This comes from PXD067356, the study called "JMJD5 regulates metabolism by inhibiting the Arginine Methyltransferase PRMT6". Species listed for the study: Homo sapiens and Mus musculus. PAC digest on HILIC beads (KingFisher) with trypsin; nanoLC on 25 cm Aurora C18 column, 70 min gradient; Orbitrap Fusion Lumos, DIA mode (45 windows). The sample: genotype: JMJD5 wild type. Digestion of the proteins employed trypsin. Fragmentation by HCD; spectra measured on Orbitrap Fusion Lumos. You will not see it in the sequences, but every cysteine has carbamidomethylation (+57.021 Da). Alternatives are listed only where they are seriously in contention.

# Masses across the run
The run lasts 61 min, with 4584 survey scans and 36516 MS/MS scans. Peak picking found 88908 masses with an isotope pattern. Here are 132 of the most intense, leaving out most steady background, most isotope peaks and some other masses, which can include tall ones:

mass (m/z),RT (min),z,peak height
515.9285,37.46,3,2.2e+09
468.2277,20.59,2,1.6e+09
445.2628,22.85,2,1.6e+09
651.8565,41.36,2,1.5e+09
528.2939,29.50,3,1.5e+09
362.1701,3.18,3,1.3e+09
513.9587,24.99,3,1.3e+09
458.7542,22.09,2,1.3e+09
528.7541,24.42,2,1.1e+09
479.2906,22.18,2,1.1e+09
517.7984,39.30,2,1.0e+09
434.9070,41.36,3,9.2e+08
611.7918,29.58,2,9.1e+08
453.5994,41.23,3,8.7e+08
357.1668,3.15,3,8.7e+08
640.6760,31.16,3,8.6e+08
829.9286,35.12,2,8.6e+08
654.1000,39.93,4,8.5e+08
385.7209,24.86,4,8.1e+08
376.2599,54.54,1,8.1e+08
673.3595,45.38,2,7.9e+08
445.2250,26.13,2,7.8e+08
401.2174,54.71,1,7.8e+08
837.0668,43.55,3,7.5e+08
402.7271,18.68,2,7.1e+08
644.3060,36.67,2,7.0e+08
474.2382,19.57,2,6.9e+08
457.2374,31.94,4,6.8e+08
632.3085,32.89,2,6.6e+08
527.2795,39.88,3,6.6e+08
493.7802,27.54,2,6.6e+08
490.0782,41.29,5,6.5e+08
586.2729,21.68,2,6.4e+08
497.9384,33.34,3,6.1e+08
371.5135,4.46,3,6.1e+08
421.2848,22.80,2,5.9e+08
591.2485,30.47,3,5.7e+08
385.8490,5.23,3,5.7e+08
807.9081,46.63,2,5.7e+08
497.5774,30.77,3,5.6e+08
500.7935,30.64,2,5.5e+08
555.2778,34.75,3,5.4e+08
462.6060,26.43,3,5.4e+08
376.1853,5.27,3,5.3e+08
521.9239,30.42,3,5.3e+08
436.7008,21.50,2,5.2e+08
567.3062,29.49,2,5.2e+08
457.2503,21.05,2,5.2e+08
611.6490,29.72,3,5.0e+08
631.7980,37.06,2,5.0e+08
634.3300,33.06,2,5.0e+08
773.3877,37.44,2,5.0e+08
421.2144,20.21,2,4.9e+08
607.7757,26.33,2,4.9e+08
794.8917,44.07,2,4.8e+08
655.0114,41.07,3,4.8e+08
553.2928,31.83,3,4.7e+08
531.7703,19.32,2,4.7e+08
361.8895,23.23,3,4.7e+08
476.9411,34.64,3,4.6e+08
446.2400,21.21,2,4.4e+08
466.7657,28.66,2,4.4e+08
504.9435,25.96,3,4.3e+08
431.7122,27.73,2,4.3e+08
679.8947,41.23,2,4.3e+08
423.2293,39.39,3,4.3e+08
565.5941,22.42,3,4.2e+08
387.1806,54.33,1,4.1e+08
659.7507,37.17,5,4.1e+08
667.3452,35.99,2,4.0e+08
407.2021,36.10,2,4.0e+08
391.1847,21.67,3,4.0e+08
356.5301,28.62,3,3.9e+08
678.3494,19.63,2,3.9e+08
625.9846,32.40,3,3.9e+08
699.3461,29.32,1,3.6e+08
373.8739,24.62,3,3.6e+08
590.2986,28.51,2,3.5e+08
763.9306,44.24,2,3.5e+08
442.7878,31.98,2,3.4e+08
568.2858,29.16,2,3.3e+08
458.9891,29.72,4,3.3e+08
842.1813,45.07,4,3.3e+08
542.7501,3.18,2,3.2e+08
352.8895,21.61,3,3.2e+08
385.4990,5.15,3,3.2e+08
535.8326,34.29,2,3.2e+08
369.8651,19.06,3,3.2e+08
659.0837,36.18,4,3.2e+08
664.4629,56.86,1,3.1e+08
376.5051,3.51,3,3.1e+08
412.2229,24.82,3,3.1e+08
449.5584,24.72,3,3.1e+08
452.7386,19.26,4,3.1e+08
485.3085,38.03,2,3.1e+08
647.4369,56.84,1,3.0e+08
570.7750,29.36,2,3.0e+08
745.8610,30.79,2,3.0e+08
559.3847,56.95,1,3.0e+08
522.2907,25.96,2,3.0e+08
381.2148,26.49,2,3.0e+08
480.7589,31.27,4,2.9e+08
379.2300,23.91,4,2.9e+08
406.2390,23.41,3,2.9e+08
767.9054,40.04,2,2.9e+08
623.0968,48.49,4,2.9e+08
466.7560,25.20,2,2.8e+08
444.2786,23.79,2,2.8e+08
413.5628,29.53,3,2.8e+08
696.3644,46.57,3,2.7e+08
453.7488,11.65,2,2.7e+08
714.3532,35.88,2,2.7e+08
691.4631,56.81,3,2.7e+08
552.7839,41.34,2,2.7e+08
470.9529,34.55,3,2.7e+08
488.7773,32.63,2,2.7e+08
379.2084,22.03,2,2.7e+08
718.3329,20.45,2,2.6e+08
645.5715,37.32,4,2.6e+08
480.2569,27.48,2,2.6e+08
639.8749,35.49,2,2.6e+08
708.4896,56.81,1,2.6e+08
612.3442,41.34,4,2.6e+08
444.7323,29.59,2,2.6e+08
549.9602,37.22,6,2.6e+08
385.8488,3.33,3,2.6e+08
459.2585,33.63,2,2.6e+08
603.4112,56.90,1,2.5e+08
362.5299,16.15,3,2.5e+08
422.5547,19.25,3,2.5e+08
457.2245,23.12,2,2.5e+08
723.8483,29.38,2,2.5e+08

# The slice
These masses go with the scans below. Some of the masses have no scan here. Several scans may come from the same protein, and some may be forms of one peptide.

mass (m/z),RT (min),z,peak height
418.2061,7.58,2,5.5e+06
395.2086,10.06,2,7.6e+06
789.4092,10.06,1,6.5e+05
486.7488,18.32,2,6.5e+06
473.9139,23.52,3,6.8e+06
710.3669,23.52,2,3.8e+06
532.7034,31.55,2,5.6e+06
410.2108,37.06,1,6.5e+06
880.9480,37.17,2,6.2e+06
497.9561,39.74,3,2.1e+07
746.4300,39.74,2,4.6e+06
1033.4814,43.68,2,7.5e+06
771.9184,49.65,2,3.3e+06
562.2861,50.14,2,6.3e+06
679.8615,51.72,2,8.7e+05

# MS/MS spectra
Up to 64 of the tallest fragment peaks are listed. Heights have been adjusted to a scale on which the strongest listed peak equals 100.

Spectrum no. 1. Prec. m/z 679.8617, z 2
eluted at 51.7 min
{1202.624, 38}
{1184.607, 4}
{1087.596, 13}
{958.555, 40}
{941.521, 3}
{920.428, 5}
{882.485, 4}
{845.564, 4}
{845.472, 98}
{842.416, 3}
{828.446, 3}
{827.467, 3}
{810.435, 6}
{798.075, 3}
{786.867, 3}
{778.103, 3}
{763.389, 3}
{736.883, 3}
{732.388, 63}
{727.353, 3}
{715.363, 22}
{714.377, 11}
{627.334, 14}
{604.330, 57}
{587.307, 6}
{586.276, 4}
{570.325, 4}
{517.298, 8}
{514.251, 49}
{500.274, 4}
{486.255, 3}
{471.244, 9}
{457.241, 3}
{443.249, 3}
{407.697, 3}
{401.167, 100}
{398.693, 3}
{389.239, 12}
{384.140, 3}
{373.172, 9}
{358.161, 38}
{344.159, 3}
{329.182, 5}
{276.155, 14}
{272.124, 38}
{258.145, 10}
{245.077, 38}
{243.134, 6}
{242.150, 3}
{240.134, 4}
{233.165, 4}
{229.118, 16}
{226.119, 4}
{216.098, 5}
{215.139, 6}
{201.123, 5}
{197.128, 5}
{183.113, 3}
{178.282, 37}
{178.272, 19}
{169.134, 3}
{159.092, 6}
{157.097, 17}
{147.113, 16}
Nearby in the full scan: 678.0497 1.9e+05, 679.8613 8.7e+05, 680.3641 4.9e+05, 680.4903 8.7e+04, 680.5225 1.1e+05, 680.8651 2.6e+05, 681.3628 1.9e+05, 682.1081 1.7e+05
Candidate peptides:
- [Carbamyl]-LDELLQSQIEK - 0.90
Protein: PMS1 protein homolog 1 (PMS1, P54277)
Explained peaks:
147.113 → y1
157.097 → b1
215.139 → int. EL-28
216.098 → int. QS
242.150 → int. LQ
243.134 → int. EL
245.077 → int. DE
258.145 → y2-18
272.124 → b2
276.155 → y2
329.182 → int. LQS
344.159 → int. QSQ
358.161 → int. DEL
373.172 → a3
389.239 → y3
401.167 → b3
457.241 → int. LQSQ
471.244 → int. DELL
486.255 → a4
500.274 → y4-17
514.251 → b4
517.298 → y4
587.307 → y5-17
604.330 → y5
627.334 → b5
714.377 → y6-18
715.363 → y6-17
732.388 → y6
827.467 → y7-18
828.446 → y7-17
845.472 → y7
958.555 → y8
1087.596 → y9
1184.607 → y10-18
1202.624 → y10

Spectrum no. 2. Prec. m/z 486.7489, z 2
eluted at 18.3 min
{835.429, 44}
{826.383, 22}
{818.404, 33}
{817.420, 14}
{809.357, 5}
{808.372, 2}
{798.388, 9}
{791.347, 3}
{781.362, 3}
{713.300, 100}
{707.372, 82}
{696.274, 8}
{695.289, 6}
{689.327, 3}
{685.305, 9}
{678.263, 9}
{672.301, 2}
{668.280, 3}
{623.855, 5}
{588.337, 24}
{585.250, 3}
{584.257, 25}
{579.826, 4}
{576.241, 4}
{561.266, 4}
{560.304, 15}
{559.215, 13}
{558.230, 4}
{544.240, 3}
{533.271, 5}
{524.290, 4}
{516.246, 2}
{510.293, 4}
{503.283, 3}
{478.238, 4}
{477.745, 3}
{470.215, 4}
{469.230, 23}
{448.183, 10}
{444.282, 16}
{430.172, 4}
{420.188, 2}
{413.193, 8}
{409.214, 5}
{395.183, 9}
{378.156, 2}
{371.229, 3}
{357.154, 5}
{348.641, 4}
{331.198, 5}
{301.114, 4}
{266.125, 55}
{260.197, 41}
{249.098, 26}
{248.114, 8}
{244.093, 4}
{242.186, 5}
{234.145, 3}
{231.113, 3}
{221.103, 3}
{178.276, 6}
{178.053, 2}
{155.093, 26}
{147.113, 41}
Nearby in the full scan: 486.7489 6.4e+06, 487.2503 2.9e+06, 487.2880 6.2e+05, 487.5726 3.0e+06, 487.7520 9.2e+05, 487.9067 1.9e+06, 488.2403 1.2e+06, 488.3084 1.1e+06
Candidate peptides:
- HQFGNEIK - 0.99
Protein: PMS1 protein homolog 1 (PMS1, P54277)
Explained peaks:
147.113 → y1
242.186 → y2-18
244.093 → int. NE
248.114 → b2-18
249.098 → b2-17
260.197 → y2
266.125 → b2
301.114 → int. GNE
348.641 → b6-17^2
357.154 → b6^2
371.229 → y3-18
395.183 → b3-18
409.214 → y7-18^2
413.193 → b3
448.183 → int. FGNE
470.215 → b4
477.745 → precursor-18^2
478.238 → precursor-17^2
503.283 → y4
560.304 → y5
584.257 → b5
685.305 → a6
695.289 → b6-18
696.274 → b6-17
707.372 → y6
713.300 → b6
798.388 → a7
808.372 → b7-18
809.357 → b7-17
817.420 → y7-18
818.404 → y7-17
826.383 → b7
835.429 → y7
Looks chimeric with: HEYELNSTPDKK [z=3] - b3 430.172, b4 559.215, y5 588.337, b5 672.301

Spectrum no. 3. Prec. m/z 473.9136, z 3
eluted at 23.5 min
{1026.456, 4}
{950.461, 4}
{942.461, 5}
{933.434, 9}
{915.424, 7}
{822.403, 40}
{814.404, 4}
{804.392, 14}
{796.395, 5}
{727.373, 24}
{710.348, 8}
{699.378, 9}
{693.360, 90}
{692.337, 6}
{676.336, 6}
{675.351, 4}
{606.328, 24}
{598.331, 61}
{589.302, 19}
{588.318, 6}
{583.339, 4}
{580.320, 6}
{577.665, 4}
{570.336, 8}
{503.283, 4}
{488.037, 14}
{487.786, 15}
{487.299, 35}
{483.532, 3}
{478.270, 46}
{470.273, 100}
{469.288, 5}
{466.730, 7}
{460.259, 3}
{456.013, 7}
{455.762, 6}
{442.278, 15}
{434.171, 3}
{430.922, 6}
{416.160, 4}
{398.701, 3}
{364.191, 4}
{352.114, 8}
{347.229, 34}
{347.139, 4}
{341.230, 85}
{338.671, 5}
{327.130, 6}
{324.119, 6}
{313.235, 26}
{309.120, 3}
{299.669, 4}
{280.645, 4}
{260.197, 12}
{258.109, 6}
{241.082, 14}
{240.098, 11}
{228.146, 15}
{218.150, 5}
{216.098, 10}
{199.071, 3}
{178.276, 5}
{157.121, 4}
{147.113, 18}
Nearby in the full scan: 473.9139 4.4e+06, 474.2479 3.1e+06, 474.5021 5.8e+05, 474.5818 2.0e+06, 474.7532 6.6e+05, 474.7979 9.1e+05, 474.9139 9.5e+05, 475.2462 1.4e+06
Candidate peptides:
- RAIEQESQMSLK - 0.99
Protein: PMS1 protein homolog 1 (PMS1, P54277)
Explained peaks:
147.113 → y1
216.098 → int. SQ
228.146 → b2
240.098 → int. EQ-18
258.109 → int. EQ
260.197 → y2
299.669 → b5^2
313.235 → a3
338.671 → y6-17^2
341.230 → b3
347.139 → int. SQM
347.229 → y3
364.191 → b6^2
398.701 → b7-18^2
434.171 → int. SQMS
442.278 → a4
460.259 → y4-18
466.730 → y8-18^2
470.273 → b4
478.270 → y4
570.336 → a5
580.320 → b5-18
588.318 → y5-18
589.302 → y5-17
598.331 → b5
606.328 → y5
675.351 → y6-18
676.336 → y6-17
693.360 → y6
699.378 → a6
710.348 → b6-17
727.373 → b6
796.395 → b7-18
804.392 → y7-18
814.404 → b7
822.403 → y7
933.434 → y8-17
942.461 → b8
950.461 → y8

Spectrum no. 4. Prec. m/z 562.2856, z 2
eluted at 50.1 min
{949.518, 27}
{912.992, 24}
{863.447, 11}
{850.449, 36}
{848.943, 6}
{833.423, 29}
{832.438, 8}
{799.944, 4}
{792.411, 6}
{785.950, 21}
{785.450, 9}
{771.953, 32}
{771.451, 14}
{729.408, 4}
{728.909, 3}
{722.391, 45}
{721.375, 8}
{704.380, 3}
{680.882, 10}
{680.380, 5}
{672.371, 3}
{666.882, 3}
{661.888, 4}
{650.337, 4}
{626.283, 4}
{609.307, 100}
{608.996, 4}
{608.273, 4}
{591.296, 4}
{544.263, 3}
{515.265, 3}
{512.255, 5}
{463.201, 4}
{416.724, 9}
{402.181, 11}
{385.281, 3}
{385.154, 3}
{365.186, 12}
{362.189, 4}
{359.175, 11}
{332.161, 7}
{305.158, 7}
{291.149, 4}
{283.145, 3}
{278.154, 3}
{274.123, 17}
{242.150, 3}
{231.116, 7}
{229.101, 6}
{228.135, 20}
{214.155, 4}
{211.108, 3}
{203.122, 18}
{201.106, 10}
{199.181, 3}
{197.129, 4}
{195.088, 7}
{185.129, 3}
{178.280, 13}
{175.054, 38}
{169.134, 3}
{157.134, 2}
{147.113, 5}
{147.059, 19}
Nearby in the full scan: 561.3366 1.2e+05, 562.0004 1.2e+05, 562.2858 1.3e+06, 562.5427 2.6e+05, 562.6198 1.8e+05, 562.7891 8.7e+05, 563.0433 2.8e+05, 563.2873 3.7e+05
Candidate peptides:
- [Carbamyl]-MVQIPFSMK - 0.85
Protein: PMS1 protein homolog 1 (PMS1, P54277)
Explained peaks:
147.059 → a1
147.113 → y1
175.054 → b1
214.155 → int. QI-28
228.135 → int. VQ
242.150 → int. QI
274.123 → b2
278.154 → y2
305.158 → y5^2
332.161 → int. PFS
365.186 → y3
385.154 → b3-17
402.181 → b3
416.724 → y7-18^2
463.201 → int. PFSM
512.255 → y4
515.265 → b4
591.296 → y5-18
609.307 → y5
704.380 → y6-18
722.391 → y6
832.438 → y7-18
833.423 → y7-17
850.449 → y7
949.518 → y8

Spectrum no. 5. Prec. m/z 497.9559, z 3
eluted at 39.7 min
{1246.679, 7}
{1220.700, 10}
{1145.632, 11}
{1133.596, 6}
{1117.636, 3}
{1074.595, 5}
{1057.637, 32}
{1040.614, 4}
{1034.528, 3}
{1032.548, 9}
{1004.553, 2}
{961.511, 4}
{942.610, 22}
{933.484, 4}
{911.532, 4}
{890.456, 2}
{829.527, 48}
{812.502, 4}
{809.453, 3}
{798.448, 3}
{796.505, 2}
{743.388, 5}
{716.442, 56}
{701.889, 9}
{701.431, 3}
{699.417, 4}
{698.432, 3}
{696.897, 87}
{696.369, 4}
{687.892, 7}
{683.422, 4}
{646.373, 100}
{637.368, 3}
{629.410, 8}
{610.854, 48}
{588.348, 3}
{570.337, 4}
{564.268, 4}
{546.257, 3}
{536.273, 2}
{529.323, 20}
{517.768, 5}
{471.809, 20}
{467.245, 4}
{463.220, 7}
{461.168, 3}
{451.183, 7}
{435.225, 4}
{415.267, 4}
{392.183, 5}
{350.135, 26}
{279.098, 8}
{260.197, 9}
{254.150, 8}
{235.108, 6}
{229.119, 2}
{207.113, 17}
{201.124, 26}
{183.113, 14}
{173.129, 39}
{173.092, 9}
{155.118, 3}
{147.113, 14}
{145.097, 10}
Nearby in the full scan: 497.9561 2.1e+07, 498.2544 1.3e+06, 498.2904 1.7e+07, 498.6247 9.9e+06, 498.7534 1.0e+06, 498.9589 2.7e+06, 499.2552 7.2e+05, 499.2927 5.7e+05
Candidate peptides:
- VTAYDLLSNRVIK - 0.99
Protein: PMS1 protein homolog 1 (PMS1, P54277)
Explained peaks:
145.097 → int. TA-28
147.113 → y1
173.092 → int. TA
173.129 → a2
183.113 → b2-18
201.124 → b2
207.113 → int. AY-28
229.119 → int. DL
235.108 → int. AY
254.150 → b3-18
260.197 → y2
279.098 → int. YD
350.135 → int. AYD
392.183 → int. YDL
415.267 → y7^2
435.225 → b4
451.183 → int. TAYD
463.220 → int. AYDL
471.809 → y8^2
529.323 → y9^2
610.854 → y10^2
629.410 → y5
637.368 → y11-18^2
646.373 → y11^2
687.892 → y12-18^2
696.897 → y12^2
698.432 → y6-18
699.417 → y6-17
716.442 → y6
812.502 → y7-17
829.527 → y7
942.610 → y8
1040.614 → y9-17
1057.637 → y9
1133.596 → b10
1220.700 → y10

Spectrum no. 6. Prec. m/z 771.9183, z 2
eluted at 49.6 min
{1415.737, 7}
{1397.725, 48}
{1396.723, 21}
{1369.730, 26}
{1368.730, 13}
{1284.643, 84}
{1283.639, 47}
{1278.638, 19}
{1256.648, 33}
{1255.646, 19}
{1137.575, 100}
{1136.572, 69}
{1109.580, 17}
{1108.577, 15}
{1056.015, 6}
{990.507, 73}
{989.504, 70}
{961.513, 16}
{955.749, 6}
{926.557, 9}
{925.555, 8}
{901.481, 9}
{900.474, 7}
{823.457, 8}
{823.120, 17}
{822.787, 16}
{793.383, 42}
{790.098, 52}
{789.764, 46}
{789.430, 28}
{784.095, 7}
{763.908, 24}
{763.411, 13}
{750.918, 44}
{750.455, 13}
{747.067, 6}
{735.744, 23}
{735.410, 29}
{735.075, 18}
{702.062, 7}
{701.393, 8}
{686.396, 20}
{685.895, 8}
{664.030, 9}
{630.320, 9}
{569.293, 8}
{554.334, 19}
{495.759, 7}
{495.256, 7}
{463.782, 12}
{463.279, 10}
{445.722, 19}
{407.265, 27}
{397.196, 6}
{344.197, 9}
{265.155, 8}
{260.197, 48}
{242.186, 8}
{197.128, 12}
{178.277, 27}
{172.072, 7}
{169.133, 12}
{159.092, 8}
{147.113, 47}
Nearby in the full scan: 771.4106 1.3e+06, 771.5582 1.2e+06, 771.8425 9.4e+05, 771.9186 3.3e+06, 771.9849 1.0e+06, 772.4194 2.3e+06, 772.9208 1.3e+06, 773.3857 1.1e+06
Candidate peptides:
- [Carbamyl]-ESTRLYPVFFLK - 0.60
Protein: PMS1 protein homolog 1 (PMS1, P54277), if the peptide is right
Explained peaks:
147.113 → y1
242.186 → y2-18
260.197 → y2
344.197 → int. PVF
397.196 → b6^2
407.265 → y3
445.722 → b7^2
495.256 → b8^2
495.759 → b8^2 13C
554.334 → y4
630.320 → b5
685.895 → y11^2
750.455 → y6
763.411 → precursor-17^2
763.908 → precursor-17^2 13C
793.383 → b6
961.513 → a8
989.504 → b8
990.507 → b8 13C
1108.577 → a9
1109.580 → a9 13C
1136.572 → b9
1255.646 → a10
1283.639 → b10
1368.730 → a11
1396.723 → b11

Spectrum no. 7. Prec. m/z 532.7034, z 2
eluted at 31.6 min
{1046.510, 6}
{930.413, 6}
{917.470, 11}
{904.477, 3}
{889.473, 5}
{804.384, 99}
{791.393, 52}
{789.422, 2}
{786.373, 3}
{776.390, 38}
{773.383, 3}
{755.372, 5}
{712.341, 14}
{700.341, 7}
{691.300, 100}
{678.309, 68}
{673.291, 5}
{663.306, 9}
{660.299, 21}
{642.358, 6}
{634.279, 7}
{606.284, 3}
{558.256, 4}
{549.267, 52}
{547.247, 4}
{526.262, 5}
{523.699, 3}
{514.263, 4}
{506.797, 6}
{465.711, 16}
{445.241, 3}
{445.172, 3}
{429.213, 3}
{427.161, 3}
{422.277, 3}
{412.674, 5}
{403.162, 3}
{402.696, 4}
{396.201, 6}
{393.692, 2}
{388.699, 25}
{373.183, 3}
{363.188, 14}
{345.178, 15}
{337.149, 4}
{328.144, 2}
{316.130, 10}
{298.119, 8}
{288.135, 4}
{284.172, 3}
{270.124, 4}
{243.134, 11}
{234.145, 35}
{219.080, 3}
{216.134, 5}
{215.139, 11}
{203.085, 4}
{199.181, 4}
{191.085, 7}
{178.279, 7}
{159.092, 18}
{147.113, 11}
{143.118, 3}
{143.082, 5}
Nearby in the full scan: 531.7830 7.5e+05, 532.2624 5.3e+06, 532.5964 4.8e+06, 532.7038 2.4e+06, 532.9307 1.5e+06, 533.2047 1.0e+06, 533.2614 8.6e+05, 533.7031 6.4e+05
Candidate peptides: none found
A peptide near this m/z would explain some peaks: SERSSSGLLEWESK [z=3] - y1 147.113, y2 234.145, y3 363.188, b3 373.183, b5 547.247, y4 549.267, b6 634.279, y5 678.309, b7 691.300, y6 791.393, b8 804.384, y7 904.477, b9 917.470, b10 1046.510

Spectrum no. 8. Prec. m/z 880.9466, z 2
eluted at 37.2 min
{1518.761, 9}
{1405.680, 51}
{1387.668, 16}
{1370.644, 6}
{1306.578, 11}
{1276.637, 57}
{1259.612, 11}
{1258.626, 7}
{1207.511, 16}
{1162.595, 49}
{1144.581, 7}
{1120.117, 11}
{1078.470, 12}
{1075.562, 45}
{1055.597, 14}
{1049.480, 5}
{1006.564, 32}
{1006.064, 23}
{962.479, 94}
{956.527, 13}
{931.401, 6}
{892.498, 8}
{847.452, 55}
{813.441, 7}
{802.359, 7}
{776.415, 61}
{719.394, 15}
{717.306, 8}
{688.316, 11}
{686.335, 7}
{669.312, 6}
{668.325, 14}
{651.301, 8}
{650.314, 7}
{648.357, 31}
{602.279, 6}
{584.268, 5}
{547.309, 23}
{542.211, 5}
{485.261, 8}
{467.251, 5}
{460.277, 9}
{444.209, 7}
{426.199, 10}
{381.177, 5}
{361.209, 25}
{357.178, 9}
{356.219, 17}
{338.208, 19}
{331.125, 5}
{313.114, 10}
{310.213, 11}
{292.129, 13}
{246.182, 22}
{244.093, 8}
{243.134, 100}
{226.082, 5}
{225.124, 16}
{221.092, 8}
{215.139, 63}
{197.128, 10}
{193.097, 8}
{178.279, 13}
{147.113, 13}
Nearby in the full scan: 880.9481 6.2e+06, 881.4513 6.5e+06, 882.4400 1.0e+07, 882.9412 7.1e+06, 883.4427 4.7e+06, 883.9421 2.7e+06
Candidate peptides:
- ELIENSLDAGATSVDVK - 0.99
Protein: PMS1 protein homolog 1 (PMS1, P54277)
Explained peaks:
147.113 → y1
215.139 → a2
225.124 → b2-18
226.082 → int. EN-18
243.134 → b2
244.093 → int. EN
246.182 → y2
313.114 → int. ENS-18
331.125 → int. ENS
338.208 → b3-18
356.219 → b3
357.178 → int. IEN
361.209 → y3
444.209 → int. IENS
460.277 → y4
467.251 → b4-18
485.261 → b4
547.309 → y5
648.357 → y6
668.325 → b6-18
669.312 → b6-17
686.335 → b6
719.394 → y7
776.415 → y8
847.452 → y9
962.479 → y10
1075.562 → y11
1144.581 → y12-18
1162.595 → y12
1258.626 → y13-18
1259.612 → y13-17
1276.637 → y13
1387.668 → y14-18
1405.680 → y14
1518.761 → y15

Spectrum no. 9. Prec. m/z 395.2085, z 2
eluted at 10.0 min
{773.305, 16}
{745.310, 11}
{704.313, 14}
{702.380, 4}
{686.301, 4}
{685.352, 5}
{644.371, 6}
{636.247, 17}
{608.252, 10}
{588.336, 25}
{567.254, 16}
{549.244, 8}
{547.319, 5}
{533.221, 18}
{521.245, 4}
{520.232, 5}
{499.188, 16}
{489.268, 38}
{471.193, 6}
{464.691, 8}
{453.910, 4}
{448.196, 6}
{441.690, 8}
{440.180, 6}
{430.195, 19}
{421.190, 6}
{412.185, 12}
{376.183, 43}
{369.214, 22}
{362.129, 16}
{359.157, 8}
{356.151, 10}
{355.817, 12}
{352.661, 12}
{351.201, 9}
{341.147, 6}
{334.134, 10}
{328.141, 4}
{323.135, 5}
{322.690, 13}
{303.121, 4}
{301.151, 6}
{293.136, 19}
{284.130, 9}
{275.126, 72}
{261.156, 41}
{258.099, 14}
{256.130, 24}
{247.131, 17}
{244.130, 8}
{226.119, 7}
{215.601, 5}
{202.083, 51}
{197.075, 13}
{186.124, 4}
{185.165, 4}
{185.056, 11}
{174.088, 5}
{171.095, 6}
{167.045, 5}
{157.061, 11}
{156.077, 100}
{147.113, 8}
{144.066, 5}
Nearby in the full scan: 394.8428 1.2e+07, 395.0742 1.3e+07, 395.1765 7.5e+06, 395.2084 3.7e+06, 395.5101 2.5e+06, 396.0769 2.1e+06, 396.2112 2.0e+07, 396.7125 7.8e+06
Candidate peptides:
- SNVIDNK - 0.99
Protein: PMS1 protein homolog 1 (PMS1, P54277)
Explained peaks:
147.113 → y1
174.088 → a2
185.056 → b2-17
202.083 → b2
244.130 → y2-17
261.156 → y2
301.151 → b3
359.157 → y3-17
376.183 → y3
489.268 → y4
588.336 → y5
685.352 → y6-17
702.380 → y6

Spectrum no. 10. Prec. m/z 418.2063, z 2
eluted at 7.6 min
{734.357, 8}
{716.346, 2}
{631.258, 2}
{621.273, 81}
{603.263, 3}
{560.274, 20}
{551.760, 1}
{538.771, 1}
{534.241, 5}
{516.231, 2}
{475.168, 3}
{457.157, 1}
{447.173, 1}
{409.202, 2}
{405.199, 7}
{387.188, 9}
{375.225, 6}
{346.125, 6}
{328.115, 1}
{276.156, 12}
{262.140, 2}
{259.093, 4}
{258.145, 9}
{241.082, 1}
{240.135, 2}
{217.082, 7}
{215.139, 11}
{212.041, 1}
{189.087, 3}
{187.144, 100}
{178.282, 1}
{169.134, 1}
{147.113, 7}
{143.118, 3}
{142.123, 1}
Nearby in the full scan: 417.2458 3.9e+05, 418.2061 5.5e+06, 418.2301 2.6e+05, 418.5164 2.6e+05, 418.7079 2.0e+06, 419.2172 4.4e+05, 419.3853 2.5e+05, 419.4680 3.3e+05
Candidate peptides:
- TLSEEEK - 0.99
Protein: PMS1 protein homolog 1 (PMS1, P54277) (or a close relative)
Explained peaks:
147.113 → y1
187.144 → a2
189.087 → int. SE-28
215.139 → b2
217.082 → int. SE
241.082 → int. EE-18
258.145 → y2-18
259.093 → int. EE
276.156 → y2
328.115 → int. SEE-18
346.125 → int. SEE
387.188 → y3-18
405.199 → y3
409.202 → precursor-18^2
475.168 → int. SEEE
516.231 → y4-18
534.241 → y4
603.263 → y5-18
621.273 → y5
716.346 → y6-18
734.357 → y6

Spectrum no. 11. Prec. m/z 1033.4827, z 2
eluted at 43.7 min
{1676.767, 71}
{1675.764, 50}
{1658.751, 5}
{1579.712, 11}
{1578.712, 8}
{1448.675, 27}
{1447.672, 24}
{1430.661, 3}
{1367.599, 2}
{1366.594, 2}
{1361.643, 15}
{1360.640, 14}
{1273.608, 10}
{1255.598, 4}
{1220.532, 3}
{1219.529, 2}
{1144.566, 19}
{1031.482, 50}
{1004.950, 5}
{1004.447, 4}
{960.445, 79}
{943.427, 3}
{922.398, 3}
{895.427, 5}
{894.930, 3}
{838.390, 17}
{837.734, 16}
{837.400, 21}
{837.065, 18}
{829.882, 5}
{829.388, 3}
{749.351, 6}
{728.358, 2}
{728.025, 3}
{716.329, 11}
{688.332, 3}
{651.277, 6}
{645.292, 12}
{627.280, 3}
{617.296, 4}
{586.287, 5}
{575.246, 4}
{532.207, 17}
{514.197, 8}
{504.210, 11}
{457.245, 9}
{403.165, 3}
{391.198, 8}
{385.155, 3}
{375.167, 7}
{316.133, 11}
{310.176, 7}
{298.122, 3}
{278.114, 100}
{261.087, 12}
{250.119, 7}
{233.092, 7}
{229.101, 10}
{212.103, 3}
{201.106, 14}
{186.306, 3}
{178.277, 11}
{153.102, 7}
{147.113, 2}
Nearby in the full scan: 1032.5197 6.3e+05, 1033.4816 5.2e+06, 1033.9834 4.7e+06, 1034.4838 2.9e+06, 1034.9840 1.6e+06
Candidate peptides:
- YNIPMSSEIAPNYEFYK - 0.99
Protein: Forkhead box protein P2 (FOXP2, O15409)
Explained peaks:
147.113 → y1
201.106 → int. PM-28
212.103 → int. PN
229.101 → int. PM
250.119 → a2
261.087 → b2-17
278.114 → b2
298.122 → int. PMS-18
310.176 → y2
316.133 → int. PMS
375.167 → int. PNY
391.198 → b3
403.165 → int. PMSS
457.245 → y3
504.210 → int. PNYE
532.207 → int. PMSSE
586.287 → y4
645.292 → int. PMSSEI
651.277 → int. PNYEF
749.351 → y5
829.388 → y14-18^2
829.882 → y14-18^2 13C
838.390 → y14^2
894.930 → y15^2
895.427 → y15^2 13C
922.398 → b8
943.427 → y7-17
960.445 → y7
1031.482 → y8
1144.566 → y9
1255.598 → y10-18
1273.608 → y10
1360.640 → y11
1361.643 → y11 13C
1447.672 → y12
1448.675 → y12 13C
1578.712 → y13
1579.712 → y13 13C
1658.751 → y14-17
1675.764 → y14
1676.767 → y14 13C

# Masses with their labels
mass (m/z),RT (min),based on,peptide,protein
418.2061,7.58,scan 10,TLSEEEK,PMS1 (or a close relative)
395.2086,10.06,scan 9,SNVIDNK,PMS1
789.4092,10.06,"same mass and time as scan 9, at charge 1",SNVIDNK,PMS1
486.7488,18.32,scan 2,HQFGNEIK,PMS1
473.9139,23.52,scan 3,RAIEQESQMSLK,PMS1
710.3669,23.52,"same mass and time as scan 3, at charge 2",RAIEQESQMSLK,PMS1
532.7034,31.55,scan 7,no label,-
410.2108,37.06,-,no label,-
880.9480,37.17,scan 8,ELIENSLDAGATSVDVK,PMS1
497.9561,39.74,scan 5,VTAYDLLSNRVIK,PMS1
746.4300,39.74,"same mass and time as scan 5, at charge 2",VTAYDLLSNRVIK,PMS1
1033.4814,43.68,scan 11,YNIPMSSEIAPNYEFYK,FOXP2
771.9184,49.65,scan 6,[Carbamyl]-ESTRLYPVFFLK (uncertain),"PMS1, if the peptide is right"
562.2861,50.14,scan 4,[Carbamyl]-MVQIPFSMK,PMS1
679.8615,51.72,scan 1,[Carbamyl]-LDELLQSQIEK,PMS1

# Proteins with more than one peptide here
- Scans 1, 2, 3, 4, 5, 8, 9 and 10: 8 peptides of PMS1 protein homolog 1 (PMS1, P54277). These scans cover residues 27-43, 550-556, 560-572, 611-617, 637-648, 678-688, 696-704 and 906-913 of its 932 residues. 1 of the peptides could also come from a close relative. Scan 6 may belong here too.